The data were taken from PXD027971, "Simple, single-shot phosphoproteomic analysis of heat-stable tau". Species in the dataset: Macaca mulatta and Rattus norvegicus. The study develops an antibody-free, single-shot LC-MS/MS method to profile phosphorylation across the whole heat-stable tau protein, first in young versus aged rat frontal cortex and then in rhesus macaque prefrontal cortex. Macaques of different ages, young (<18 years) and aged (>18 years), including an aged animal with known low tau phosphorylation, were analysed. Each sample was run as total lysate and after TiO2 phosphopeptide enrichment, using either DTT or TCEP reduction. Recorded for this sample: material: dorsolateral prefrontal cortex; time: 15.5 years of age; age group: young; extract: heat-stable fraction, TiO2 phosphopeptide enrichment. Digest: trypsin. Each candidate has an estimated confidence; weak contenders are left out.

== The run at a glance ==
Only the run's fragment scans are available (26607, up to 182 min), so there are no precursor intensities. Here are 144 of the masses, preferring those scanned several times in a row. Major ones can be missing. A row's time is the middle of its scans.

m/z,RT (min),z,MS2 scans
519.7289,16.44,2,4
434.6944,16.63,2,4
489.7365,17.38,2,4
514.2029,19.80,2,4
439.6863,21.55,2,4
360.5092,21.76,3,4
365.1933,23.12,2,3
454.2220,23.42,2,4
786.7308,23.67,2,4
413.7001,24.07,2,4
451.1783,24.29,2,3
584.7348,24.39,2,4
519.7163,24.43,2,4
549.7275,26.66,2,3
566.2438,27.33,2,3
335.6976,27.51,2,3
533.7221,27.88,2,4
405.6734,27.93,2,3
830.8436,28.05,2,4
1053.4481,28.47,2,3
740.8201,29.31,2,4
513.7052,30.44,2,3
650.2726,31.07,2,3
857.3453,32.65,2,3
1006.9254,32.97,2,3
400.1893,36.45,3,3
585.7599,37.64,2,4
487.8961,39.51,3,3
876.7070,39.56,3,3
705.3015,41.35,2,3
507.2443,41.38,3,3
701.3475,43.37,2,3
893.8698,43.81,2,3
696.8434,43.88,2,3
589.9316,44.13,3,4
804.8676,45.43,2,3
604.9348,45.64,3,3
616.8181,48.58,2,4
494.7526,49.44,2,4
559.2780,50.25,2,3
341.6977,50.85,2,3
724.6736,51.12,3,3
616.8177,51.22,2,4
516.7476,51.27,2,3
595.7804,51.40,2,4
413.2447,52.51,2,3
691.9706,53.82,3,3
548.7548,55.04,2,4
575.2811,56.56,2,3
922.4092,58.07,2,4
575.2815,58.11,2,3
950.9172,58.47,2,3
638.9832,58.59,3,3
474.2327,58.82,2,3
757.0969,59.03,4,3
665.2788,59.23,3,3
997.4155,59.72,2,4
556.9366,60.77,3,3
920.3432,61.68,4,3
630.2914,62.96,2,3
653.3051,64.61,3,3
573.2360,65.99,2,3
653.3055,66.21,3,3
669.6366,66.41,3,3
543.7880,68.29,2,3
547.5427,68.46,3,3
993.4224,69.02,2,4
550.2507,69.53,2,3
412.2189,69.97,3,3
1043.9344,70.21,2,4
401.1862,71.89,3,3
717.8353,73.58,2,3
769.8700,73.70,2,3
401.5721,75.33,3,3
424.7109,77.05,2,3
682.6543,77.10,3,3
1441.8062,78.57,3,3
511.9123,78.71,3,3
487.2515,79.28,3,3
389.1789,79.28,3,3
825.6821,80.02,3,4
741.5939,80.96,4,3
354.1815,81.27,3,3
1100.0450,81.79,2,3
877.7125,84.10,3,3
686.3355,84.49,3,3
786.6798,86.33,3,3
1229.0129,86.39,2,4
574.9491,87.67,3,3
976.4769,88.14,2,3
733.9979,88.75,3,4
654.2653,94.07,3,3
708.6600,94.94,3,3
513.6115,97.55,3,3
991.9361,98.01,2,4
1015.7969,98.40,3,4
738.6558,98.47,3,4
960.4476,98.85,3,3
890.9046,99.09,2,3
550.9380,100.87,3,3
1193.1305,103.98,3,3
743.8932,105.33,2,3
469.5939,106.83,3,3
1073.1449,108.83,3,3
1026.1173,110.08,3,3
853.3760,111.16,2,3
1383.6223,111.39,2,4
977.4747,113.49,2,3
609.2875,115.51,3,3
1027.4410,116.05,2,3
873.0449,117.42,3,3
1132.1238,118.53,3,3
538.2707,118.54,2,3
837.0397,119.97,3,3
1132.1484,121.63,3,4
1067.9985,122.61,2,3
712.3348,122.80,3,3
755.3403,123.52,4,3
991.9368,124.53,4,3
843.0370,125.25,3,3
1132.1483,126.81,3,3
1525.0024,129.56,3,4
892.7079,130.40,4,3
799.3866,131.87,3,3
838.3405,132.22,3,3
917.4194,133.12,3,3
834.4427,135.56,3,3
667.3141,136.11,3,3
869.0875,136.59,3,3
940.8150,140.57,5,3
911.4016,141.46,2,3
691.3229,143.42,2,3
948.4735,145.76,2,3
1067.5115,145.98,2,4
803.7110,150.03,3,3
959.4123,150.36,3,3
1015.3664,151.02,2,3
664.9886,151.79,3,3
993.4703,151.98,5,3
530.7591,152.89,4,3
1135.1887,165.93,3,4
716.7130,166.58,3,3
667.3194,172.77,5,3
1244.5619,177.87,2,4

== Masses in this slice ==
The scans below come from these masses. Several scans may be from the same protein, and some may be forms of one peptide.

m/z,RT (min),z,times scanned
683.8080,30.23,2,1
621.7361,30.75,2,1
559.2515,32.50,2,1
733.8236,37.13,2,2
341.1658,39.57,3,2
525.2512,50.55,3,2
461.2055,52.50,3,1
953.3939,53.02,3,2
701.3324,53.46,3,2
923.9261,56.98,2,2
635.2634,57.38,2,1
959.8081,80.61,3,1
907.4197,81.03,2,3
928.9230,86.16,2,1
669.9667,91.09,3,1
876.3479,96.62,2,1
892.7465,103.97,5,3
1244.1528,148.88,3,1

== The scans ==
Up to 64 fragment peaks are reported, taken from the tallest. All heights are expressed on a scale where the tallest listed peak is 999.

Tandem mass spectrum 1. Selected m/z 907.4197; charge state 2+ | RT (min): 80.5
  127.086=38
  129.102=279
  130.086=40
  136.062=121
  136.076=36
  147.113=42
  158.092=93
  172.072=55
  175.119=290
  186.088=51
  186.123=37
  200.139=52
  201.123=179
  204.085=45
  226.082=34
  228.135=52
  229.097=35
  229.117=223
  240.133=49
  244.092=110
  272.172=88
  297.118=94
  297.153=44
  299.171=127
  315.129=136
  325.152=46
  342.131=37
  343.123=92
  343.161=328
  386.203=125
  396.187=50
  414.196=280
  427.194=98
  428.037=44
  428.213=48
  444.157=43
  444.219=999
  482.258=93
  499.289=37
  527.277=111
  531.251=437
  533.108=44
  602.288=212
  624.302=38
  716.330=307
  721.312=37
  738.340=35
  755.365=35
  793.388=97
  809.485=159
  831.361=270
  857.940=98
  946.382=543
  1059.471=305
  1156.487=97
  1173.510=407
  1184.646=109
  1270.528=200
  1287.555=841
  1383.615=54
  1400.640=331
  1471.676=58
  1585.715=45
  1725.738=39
Possible sequences:
1) VENALNNLDDNASPGDR, probability 0.99
Protein: Shroom family member 2 (SHROOM2, F7HNU4)
Marked peaks:
y1-NH3: 158.092
y1: 175.119
internal NA: 186.088
internal LN-CO: 200.139
a2: 201.123
internal EN-H2O: 226.082
internal LN: 228.135
b2: 229.117
internal EN: 244.092
internal ENA-H2O: 297.118
internal NAL: 299.171
internal ENA: 315.129
b3-H2O: 325.152
b3: 343.161
a4: 386.203
b4-H2O: 396.187
b4: 414.196
y4-NH3: 427.194
internal ENAL: 428.213
y4: 444.219
a5: 499.289
b5: 527.277
y5: 531.251
y6: 602.288
b6-NH3: 624.302
y7: 716.330
b7-NH3: 738.340
b7: 755.365
y8: 831.361
y9: 946.382
y10: 1059.471
y11-NH3: 1156.487
y11: 1173.510
y12-NH3: 1270.528
y12: 1287.555
y13-NH3: 1383.615
y13: 1400.640
y14: 1471.676
y15: 1585.715

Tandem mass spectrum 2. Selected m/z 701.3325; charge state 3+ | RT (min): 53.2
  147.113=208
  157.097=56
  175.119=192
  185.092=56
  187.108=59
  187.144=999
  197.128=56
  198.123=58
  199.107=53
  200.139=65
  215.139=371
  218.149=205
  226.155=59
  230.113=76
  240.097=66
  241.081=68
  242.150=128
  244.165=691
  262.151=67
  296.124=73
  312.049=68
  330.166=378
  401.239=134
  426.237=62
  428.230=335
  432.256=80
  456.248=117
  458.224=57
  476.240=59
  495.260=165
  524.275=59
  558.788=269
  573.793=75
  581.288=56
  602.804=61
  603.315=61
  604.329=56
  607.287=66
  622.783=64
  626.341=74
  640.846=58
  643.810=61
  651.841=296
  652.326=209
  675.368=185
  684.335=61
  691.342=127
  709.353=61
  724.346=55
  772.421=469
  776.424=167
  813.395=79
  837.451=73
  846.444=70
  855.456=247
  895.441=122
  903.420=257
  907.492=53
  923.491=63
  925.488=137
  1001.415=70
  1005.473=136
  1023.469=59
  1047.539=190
Possible sequences: no peptide assigned

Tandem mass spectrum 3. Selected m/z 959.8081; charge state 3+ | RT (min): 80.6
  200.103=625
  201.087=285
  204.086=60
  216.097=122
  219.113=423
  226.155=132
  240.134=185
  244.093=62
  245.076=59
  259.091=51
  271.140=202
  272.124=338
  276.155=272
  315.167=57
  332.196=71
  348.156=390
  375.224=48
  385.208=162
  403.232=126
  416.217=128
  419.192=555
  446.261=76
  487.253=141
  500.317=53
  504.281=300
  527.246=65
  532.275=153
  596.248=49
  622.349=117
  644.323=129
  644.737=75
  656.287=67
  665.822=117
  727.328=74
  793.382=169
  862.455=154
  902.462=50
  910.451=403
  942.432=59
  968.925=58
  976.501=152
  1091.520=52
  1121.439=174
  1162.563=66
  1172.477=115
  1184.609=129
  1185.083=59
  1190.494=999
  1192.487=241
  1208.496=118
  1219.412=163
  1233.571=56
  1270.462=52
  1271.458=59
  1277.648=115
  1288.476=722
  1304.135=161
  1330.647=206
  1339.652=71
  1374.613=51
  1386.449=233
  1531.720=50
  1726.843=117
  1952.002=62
Possible sequences:
1) AQAPAASAEEPKPVEAPAANSDQ(deam)TVAVKE, probability 0.50
2) AQAPAASAEEPKPVEAPAAN(deam)SDQTVAVKE, probability 0.35
The peaks do not settle the modification site.
Protein: Brain abundant membrane attached signal protein 1 (BASP1, H9ERL9)
Marked peaks under the best match:
b2: 200.103
internal APA: 240.134
b3: 271.140
y2: 276.155
y3: 375.224
y4: 446.261
internal PAASAE: 527.246
y13 2+: 665.822
y19 2+: 976.501
y10: 1091.520
y11: 1162.563
y26 2+: 1304.135
y13: 1330.647
y27 2+: 1339.652
y17: 1726.843
y19: 1952.002

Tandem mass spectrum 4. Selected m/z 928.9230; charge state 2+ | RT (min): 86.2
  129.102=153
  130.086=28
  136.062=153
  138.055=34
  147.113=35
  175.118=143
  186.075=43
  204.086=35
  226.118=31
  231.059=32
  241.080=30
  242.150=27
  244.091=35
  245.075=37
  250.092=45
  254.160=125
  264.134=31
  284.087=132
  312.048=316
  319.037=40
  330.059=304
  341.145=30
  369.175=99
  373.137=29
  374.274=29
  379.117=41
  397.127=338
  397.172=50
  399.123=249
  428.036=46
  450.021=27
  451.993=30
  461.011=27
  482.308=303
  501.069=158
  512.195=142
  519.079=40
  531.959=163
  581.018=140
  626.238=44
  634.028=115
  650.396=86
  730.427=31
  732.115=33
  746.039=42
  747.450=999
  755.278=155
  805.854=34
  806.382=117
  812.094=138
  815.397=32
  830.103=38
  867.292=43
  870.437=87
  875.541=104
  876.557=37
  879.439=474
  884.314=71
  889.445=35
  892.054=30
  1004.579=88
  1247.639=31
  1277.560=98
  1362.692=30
Possible sequences:
1) (ac)-S(ph)DGLDNEEKPPAPPLR, probability 0.99
Protein: Serine/threonine-protein kinase PAK 3 (EGK_20830, A0A8J8YBR7)
Marked peaks:
y1: 175.118
b3-H3PO4: 284.087
internal NEE: 373.137
b4-H3PO4: 397.172
y4: 482.308
b5-H3PO4: 512.195
b6-H3PO4: 626.238
y6: 650.396
y7-NH3: 730.427
y7: 747.450
b7-H3PO4: 755.278
y8: 875.541
b8-H3PO4: 884.314
y9: 1004.579
b12-H3PO4: 1277.560
y12: 1362.692

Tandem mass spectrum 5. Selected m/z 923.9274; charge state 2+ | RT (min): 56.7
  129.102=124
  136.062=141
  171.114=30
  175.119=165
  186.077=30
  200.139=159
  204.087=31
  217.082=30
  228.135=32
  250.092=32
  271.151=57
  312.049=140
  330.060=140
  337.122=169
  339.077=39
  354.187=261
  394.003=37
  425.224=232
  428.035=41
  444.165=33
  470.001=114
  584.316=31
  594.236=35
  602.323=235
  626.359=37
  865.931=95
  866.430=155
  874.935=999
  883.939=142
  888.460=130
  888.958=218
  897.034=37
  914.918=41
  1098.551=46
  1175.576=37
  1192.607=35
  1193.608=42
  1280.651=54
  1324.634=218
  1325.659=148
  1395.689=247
Possible sequences:
1) RNT(ph)APEAQESGPPSGLR, probability 0.90
Protein: Ankyrin repeat domain 34A (ANKRD34A, G7MG31)
Marked peaks:
internal GL: 171.114
y1: 175.119
internal ES: 217.082
b2: 271.151
b3-H3PO4: 354.187
b4-H3PO4: 425.224
y6: 626.359
precursor-H3PO4 2+: 874.935
precursor-H2O 2+: 914.918
y11: 1098.551
y13: 1324.634
y14: 1395.689

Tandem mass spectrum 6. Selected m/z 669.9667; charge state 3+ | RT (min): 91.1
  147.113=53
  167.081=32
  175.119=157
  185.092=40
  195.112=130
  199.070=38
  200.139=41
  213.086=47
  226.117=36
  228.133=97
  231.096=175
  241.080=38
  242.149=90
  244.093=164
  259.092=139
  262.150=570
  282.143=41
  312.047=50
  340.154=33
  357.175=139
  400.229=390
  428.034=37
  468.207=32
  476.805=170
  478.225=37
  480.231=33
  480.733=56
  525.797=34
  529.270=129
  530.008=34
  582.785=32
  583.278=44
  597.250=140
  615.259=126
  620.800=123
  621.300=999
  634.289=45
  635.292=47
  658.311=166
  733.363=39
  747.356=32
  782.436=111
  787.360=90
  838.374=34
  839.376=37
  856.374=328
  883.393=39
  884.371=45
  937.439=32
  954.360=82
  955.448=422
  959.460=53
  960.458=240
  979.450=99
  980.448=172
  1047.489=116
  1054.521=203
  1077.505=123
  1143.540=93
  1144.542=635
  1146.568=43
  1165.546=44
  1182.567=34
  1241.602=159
Possible sequences:
1) EEINEIQVVS(ph)EEEPQR, probability 0.99
Protein: Golgi membrane protein 1 (EGK_07439, G7NEJ2)
Marked peaks:
y1: 175.119
a2: 231.096
b2-H2O: 241.080
b2: 259.092
internal EIN: 357.175
y3: 400.229
b4-H2O: 468.207
y8-H3PO4 2+: 478.225
y4: 529.270
b5-H2O: 597.250
b5: 615.259
y5: 658.311
y6: 787.360
b7-NH3: 839.376
y7-H3PO4: 856.374
y7: 954.360
y8-H3PO4: 955.448
y10-H3PO4: 1182.567

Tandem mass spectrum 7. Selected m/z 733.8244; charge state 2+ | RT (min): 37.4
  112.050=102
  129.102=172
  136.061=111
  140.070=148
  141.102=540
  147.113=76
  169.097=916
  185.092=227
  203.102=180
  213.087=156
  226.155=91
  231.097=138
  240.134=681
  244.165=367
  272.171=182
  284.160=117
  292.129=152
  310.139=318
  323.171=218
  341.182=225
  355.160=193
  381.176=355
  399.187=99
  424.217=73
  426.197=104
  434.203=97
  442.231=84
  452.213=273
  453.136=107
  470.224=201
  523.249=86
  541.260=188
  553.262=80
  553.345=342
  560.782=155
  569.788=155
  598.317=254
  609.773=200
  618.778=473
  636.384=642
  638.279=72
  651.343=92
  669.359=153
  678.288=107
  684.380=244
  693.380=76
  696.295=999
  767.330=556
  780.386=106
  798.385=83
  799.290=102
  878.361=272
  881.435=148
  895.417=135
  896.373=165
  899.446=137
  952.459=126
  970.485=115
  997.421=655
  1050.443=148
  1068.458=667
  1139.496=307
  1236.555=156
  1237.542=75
Possible sequences:
1) ETPAATEAPSST(ph)PK, probability 0.65
2) ETPAATEAPSS(ph)TPK, probability 0.25
3) ETPAATEAPS(ph)STPK, probability 0.10
The peaks do not settle the modification site.
Protein: Brain abundant membrane attached signal protein 1 (BASP1, H9ERL9)
Marked peaks under the best match:
y1-H2O: 129.102
internal PA-CO: 141.102
y1: 147.113
internal PA: 169.097
internal PS: 185.092
a2: 203.102
b2-H2O: 213.087
y2-H2O: 226.155
b2: 231.097
internal PAA: 240.134
y2: 244.165
b3-H2O: 310.139
internal TPAA: 341.182
b4-H2O: 381.176
b4: 399.187
a5: 442.231
b5-H2O: 452.213
internal PSST(ph): 453.136
b5: 470.224
internal PAATEA: 541.260
b6-H2O: 553.262
y12-H3PO4 2+: 569.788
y6-H3PO4: 598.317
y12-H2O 2+: 609.773
y12 2+: 618.778
y7-H3PO4: 669.359
y6-H2O: 678.288
y6: 696.295
y7: 767.330
y8-H2O: 878.361
y8: 896.373
y9-H3PO4: 899.446
y10-H3PO4: 970.485
y9: 997.421
y10-H2O: 1050.443
y10: 1068.458
y11: 1139.496
y12: 1236.555

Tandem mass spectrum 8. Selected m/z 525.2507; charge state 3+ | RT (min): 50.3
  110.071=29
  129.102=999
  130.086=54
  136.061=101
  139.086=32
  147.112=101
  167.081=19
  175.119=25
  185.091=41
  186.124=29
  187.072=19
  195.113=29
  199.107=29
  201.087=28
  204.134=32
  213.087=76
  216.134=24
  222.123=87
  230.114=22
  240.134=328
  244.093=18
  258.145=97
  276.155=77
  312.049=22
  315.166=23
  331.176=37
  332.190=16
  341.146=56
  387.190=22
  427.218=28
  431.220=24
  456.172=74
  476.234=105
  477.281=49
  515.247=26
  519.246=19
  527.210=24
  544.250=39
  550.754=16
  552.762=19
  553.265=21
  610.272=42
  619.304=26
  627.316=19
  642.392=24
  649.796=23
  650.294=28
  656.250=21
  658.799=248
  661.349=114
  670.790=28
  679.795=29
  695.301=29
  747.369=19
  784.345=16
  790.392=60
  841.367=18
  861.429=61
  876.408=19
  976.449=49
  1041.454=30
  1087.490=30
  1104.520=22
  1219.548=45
Possible sequences:
1) EKPDQDAEGKAEEK, probability 0.99
Protein: Brain abundant membrane attached signal protein 1 (BASP1, H9ERL9)
Marked peaks:
y1-H2O: 129.102
y1-NH3: 130.086
y1: 147.112
internal PD-CO: 185.091
internal GK: 186.124
internal DA: 187.072
internal AE: 201.087
internal PD: 213.087
b2-H2O: 240.134
internal DQ: 244.093
b2: 258.145
y2: 276.155
internal EGK: 315.166
y6 2+: 331.176
internal PDQ: 341.146
y3-H2O: 387.190
y8 2+: 431.220
internal PDQD: 456.172
y4: 476.234
precursor-H2O 3+: 519.246
internal PDQDA: 527.210
y10-NH3 2+: 544.250
y10 2+: 552.762
y10 2+ iso1: 553.265
y11 2+: 610.272
b12 2+: 649.796
b12 2+ iso1: 650.294
internal PDQDAE: 656.250
y12 2+: 658.799
y6: 661.349
b6-H2O: 695.301
b7: 784.345
y7: 790.392
y8: 861.429
y9: 976.449
y10-NH3: 1087.490
y10: 1104.520
y11: 1219.548

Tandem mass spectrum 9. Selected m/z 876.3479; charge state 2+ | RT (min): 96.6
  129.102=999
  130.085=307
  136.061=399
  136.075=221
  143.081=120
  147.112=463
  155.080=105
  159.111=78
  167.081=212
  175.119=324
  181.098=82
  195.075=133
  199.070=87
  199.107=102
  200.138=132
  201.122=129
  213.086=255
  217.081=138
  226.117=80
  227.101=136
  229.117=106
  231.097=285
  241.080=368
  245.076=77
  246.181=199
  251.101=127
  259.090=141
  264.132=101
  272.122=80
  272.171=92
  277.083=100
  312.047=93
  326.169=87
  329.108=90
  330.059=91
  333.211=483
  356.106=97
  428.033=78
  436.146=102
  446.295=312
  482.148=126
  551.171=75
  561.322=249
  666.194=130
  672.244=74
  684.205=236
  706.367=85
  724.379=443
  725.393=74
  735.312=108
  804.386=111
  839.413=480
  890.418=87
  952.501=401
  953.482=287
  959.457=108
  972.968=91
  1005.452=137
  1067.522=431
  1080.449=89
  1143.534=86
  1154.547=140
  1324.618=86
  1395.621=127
Possible sequences:
1) EEDS(ph)GSDLDYDLSVK, probability 0.98
Protein: Shroom family member 2 (SHROOM2, F7HNU4)
Marked peaks:
y1-H2O: 129.102
y1-NH3: 130.085
immonium Y: 136.075
y1: 147.112
internal LS: 201.122
internal ED-CO: 217.081
internal DL: 229.117
a2: 231.097
b2-H2O: 241.080
internal ED: 245.076
y2: 246.181
b2: 259.090
y3: 333.211
b3-H2O: 356.106
y4: 446.295
y5: 561.322
y6-H2O: 706.367
y6: 724.379
y7: 839.413
y8: 952.501
y9: 1067.522
y10: 1154.547
y13-H3PO4: 1395.621

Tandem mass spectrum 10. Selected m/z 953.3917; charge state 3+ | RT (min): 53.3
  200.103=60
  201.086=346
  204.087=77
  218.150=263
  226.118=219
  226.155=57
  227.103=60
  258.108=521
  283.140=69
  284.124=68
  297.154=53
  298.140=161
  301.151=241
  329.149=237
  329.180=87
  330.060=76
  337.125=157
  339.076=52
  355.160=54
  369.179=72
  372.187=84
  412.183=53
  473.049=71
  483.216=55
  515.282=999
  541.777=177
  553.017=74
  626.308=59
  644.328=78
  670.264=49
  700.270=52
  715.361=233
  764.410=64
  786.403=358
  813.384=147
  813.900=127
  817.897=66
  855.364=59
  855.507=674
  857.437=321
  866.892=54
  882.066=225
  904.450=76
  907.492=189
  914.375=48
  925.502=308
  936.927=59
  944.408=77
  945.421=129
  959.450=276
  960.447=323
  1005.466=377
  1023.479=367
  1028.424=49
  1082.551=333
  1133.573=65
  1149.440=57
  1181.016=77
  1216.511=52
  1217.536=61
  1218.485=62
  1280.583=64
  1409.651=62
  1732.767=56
Possible sequences:
1) AEGAATEEEGT(ph)PKES(ph)EPQAAAEPAEAK, probability 0.90
2) AEGAAT(ph)EEEGTPKES(ph)EPQAAAEPAEAK, probability 0.05
The peaks do not settle the modification site.
Protein: Brain abundant membrane attached signal protein 1 (BASP1, H9ERL9)
Marked peaks under the best match:
internal QA: 200.103
b2: 201.086
y2: 218.150
internal PQ: 226.118
internal PK: 226.155
internal EP: 227.103
b3: 258.108
internal PQA: 297.154
internal AEP: 298.140
a4: 301.151
b4: 329.149
y3-H2O: 329.180
internal EPQ: 355.160
internal AAEP: 369.179
b6-H2O: 483.216
y5: 515.282
y11 2+: 541.777
y6-H2O: 626.308
y6: 644.328
y7: 715.361
y8: 786.403
y16-H3PO4 2+: 817.897
y9: 857.437
y16 2+: 866.892
y18-H3PO4 2+: 936.927
b11-H3PO4: 1028.424
y11: 1082.551
y22-H3PO4 2+: 1181.016
y14-H3PO4: 1409.651
y16: 1732.767

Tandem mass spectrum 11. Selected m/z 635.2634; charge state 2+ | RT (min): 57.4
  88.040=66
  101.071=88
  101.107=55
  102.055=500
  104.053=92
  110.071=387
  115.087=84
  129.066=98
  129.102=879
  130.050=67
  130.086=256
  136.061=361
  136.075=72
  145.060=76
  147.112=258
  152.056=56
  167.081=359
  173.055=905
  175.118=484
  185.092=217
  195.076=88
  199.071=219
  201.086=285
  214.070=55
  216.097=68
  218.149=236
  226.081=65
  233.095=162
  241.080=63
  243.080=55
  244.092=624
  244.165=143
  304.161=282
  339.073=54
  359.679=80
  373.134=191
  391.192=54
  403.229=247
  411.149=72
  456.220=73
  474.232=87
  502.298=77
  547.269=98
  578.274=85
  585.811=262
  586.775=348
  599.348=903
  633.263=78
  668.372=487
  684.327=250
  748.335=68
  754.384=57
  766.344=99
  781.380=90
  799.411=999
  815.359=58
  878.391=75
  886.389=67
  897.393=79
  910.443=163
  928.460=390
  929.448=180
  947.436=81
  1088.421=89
Possible sequences:
1) DGAEMS(ph)PVVER, probability 0.99
Protein: Paralemmin 3 (PALM3, F7FV52)
Marked peaks:
a1: 88.040
internal GA-CO: 101.071
immonium E: 102.055
immonium M: 104.053
internal GA: 129.066
a2: 145.060
b2: 173.055
y1: 175.118
internal AE: 201.086
a3: 216.097
b3-H2O: 226.081
b3: 244.092
y2: 304.161
b4: 373.134
y3: 403.229
y4: 502.298
y5: 599.348
y6-H3PO4: 668.372
y6-H2O: 748.335
y6: 766.344
y7-H3PO4: 799.411
y7: 897.393
y8-H3PO4: 928.460

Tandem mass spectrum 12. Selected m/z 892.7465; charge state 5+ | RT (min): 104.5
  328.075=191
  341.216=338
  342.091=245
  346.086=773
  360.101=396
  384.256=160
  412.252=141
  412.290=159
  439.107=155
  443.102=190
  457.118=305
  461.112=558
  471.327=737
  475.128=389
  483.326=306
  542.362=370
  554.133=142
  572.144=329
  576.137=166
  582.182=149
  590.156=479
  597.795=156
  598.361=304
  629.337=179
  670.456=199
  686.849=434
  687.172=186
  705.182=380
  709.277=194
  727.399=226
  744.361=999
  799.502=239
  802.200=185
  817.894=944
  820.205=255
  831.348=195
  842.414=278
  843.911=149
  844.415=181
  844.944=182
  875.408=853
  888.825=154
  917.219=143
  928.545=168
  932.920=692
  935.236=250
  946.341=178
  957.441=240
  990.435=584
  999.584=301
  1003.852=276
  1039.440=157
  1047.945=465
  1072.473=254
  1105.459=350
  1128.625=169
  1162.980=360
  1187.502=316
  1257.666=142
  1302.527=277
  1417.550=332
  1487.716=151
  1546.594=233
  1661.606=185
Possible sequences: unidentified

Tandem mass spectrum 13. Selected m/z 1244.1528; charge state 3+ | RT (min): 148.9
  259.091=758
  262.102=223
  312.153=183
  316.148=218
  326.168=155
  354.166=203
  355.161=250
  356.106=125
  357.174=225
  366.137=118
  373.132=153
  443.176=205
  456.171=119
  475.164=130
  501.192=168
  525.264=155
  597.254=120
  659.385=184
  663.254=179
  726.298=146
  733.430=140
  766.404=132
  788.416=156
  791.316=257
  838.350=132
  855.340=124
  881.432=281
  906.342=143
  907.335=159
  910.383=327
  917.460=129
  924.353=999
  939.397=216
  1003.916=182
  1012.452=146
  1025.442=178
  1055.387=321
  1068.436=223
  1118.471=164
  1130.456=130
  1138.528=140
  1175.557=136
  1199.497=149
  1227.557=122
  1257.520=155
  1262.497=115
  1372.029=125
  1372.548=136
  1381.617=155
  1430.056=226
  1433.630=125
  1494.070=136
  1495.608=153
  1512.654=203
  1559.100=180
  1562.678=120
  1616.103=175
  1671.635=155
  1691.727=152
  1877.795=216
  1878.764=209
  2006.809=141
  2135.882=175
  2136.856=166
Possible sequences:
1) EEIQDEEDDDDYVEEGEEEEEEEEEGLRGEK, probability 0.99
Protein: Acidic leucine-rich nuclear phosphoprotein 32 family member (ANP32E, H9G093)
Marked peaks:
b2: 259.091
y3-NH3: 316.148
b3-H2O: 354.166
internal IQD: 357.174
internal QDE: 373.132
b5-H2O: 597.254
y6: 659.385
b6-H2O: 726.298
y7: 788.416
b7-H2O: 855.340
y8: 917.460
y16 2+: 939.397
y17 2+: 1003.916
y18 2+: 1068.436
y10: 1175.557
y20 2+: 1199.497
y23 2+: 1372.029
y12: 1433.630
y25 2+: 1494.070
y13: 1562.678
y27 2+: 1616.103
y28-NH3 2+: 1671.635
y14: 1691.727
y16: 1877.795
y17: 2006.809
y18: 2135.882

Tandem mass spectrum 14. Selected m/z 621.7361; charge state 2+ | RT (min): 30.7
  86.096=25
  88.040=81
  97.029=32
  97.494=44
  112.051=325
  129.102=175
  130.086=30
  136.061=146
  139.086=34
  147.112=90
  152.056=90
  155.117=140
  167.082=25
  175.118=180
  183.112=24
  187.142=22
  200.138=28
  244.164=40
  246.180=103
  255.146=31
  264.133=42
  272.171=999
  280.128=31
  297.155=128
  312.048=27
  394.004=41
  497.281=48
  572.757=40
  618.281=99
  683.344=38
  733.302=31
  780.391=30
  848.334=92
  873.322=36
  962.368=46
Possible sequences:
1) S(ph)INDDGSSDPR, probability 0.50
2) S(ph)LNDDGSSDPR, probability 0.50
The sequence fits with Ile and with Leu.
Protein: Atrophin 1 (ATN1, F7G4Z0)
Marked peaks under the best match:
immonium L/I: 86.096
immonium D: 88.040
y1: 175.118
b2-H3PO4: 183.112
y2-NH3: 255.146
y2: 272.171
b3-H3PO4: 297.155
y6: 618.281
y7: 733.302
y8: 848.334
b9-H3PO4: 873.322
y9: 962.368

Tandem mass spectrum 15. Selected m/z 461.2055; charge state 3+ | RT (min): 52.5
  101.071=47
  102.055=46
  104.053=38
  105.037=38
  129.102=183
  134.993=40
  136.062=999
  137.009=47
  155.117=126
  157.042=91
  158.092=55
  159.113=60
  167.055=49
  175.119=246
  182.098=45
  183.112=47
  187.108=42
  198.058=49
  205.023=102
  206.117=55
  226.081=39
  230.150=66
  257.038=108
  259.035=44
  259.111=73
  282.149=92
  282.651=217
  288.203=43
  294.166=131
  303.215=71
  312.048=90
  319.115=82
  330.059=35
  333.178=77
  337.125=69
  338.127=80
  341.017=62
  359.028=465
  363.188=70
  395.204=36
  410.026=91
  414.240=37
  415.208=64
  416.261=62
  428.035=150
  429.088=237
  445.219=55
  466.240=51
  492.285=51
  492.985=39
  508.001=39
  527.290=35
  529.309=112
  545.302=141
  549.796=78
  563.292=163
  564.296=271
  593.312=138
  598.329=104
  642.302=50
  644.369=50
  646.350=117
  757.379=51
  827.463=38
Possible sequences:
1) RHS(ph)M(ox)QTEQIR, probability 0.99
Protein: Ankyrin repeat domain 34A (ANKRD34A, G7MG31)
Marked peaks:
immonium Q: 101.071
immonium E: 102.055
immonium M: 104.053
y1-NH3: 158.092
y1: 175.119
b3-H3PO4 2+: 182.098
y2: 288.203
b2: 294.166
b3-H3PO4: 363.188
y3: 416.261
y4-H2O: 527.290
y4: 545.302
y5: 646.350
y6-NH3: 757.379

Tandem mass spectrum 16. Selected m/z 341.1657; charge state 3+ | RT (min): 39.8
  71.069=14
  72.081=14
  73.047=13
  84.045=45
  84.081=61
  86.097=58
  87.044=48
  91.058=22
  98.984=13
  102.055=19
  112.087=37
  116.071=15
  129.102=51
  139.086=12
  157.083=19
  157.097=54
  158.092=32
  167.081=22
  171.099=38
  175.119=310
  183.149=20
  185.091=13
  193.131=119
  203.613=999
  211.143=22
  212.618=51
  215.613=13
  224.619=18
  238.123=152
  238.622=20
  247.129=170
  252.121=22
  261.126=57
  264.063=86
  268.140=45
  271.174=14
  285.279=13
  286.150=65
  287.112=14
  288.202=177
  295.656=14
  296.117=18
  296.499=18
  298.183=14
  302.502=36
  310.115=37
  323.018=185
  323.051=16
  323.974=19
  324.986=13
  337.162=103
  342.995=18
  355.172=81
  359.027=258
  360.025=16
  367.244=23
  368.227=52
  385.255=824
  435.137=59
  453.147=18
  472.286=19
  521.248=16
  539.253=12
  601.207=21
Possible sequences:
1) ERS(ph)PSPLR, probability 0.99
Protein: Calcium-regulated heat-stable protein 1 (CARHSP1, F7F6H6)
Marked peaks:
immonium E-H2O: 84.045
immonium L/I: 86.097
a1: 102.055
immonium R-NH3: 112.087
y1-NH3: 158.092
y1: 175.119
y3 2+: 193.131
b2-H2O: 268.140
y2-NH3: 271.174
b2: 286.150
y2: 288.202
b5-H2O 2+: 310.115
b3-H3PO4: 355.172
y3-H2O: 367.244
y3-NH3: 368.227
y3: 385.255
b3-H2O: 435.137
b3: 453.147
y4: 472.286
b5-H3PO4: 539.253

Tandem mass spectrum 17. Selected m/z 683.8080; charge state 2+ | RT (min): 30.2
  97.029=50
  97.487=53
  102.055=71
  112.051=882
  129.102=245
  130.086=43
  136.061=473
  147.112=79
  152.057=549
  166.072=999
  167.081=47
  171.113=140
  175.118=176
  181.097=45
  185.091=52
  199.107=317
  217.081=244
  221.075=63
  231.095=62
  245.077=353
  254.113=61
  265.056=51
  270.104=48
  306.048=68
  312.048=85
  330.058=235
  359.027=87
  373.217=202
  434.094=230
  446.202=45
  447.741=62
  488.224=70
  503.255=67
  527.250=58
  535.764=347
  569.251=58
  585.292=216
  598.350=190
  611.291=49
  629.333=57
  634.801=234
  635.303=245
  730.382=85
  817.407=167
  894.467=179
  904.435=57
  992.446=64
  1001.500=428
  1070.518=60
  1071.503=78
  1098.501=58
Possible sequences:
1) TPS(ph)PSSTQQPTR, probability 0.90
Protein: Rabenosyn, RAB effector (RBSN, H9FYC8)
Marked peaks:
a2: 171.113
y1: 175.118
b2-H2O: 181.097
b2: 199.107
y3: 373.217
y10-H3PO4 2+: 535.764
y5: 629.333
y6: 730.382
y7: 817.407
y8: 904.435
y9: 1001.500
y10-H3PO4: 1070.518

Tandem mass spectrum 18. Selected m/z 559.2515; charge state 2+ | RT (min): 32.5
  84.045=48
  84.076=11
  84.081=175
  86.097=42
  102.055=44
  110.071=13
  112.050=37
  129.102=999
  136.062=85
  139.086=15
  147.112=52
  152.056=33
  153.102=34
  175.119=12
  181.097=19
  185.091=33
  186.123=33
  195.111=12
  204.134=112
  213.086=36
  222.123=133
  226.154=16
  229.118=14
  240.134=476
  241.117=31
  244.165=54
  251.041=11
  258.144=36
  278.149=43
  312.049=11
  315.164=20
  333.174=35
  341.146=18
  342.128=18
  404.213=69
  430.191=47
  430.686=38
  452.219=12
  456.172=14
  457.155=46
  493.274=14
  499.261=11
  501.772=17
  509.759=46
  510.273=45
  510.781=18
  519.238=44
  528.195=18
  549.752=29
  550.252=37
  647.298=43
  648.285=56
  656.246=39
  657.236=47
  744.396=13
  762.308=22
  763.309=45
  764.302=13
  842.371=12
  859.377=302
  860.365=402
Compared with scan 8, this peptide measures about 456.24 Da lighter. Recurring here: scan 8's b2 and y1. Shifted by that mass, divided by the ion's charge: that scan's y10 to 648.285 (y6 here), y11 to 763.309 (y7 here), y12 2+ to 430.686 (y8 2+ here).
Possible sequences:
1) EKPDQ(deam)DAEGK, probability 0.98
Protein: Brain abundant membrane attached signal protein 1 (BASP1, H9ERL9)
Marked peaks:
immonium E-H2O: 84.045
immonium K-NH3: 84.081
a1: 102.055
y1-H2O: 129.102
y1: 147.112
y2-H2O: 186.123
y2: 204.134
b2-H2O: 240.134
b2-NH3: 241.117
b2: 258.144
y3-H2O: 315.164
y3: 333.174
internal PDQ(deam): 342.128
y4: 404.213
y8 2+: 430.686
b4-H2O: 452.219
internal PDQ(deam)D: 457.155
y5: 519.238
internal PDQ(deam)DA: 528.195
precursor-H2O 2+: 550.252
y6: 648.285
internal PDQ(deam)DAE: 657.236
y7: 763.309
y8: 860.365

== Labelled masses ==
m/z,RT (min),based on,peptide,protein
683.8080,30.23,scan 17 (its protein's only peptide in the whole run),TPS(ph)PSSTQQPTR,RBSN (rests on one peptide)
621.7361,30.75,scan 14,S(ph)INDDGSSDPR (I or L uncertain),ATN1
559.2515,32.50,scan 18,EKPDQ(deam)DAEGK,BASP1
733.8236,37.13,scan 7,ETPAATEAPSST(ph)PK (site uncertain),BASP1
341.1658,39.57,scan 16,ERS(ph)PSPLR,CARHSP1
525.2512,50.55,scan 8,EKPDQDAEGKAEEK,BASP1
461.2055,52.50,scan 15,RHS(ph)M(ox)QTEQIR,ANKRD34A
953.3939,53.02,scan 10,AEGAATEEEGT(ph)PKES(ph)EPQAAAEPAEAK (site uncertain),BASP1
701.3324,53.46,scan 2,unlabelled,-
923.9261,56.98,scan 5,RNT(ph)APEAQESGPPSGLR,ANKRD34A
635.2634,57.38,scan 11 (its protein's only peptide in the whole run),DGAEMS(ph)PVVER,PALM3 (rests on one peptide)
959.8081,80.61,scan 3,AQAPAASAEEPKPVEAPAANSDQ(deam)TVAVKE (site uncertain),BASP1
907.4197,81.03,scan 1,VENALNNLDDNASPGDR,SHROOM2
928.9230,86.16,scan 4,(ac)-S(ph)DGLDNEEKPPAPPLR,Serine/threonine-protein kinase PAK 3 (A0A8J8YBR7)
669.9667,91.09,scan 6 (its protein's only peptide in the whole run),EEINEIQVVS(ph)EEEPQR,Golgi membrane protein 1 (G7NEJ2) (rests on one peptide)
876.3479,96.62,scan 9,EEDS(ph)GSDLDYDLSVK,SHROOM2
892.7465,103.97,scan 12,unlabelled,-
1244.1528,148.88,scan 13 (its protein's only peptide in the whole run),EEIQDEEDDDDYVEEGEEEEEEEEEGLRGEK,ANP32E (rests on one peptide)

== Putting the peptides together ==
- Scans 1 and 9: 2 peptides of Shroom family member 2 (SHROOM2, F7HNU4). These scans cover residues 1411-1425 and 1501-1517 of its 1605 residues.
- Scans 3, 7, 8, 10 and 18: 5 peptides of Brain abundant membrane attached signal protein 1 (BASP1, H9ERL9). These scans cover residues 26-52, 56-69 and 185-227 of its 227 residues.
- Scans 5 and 15: 2 peptides of Ankyrin repeat domain 34A (ANKRD34A, G7MG31). These scans cover residues 314-330 and 471-480 of its 496 residues.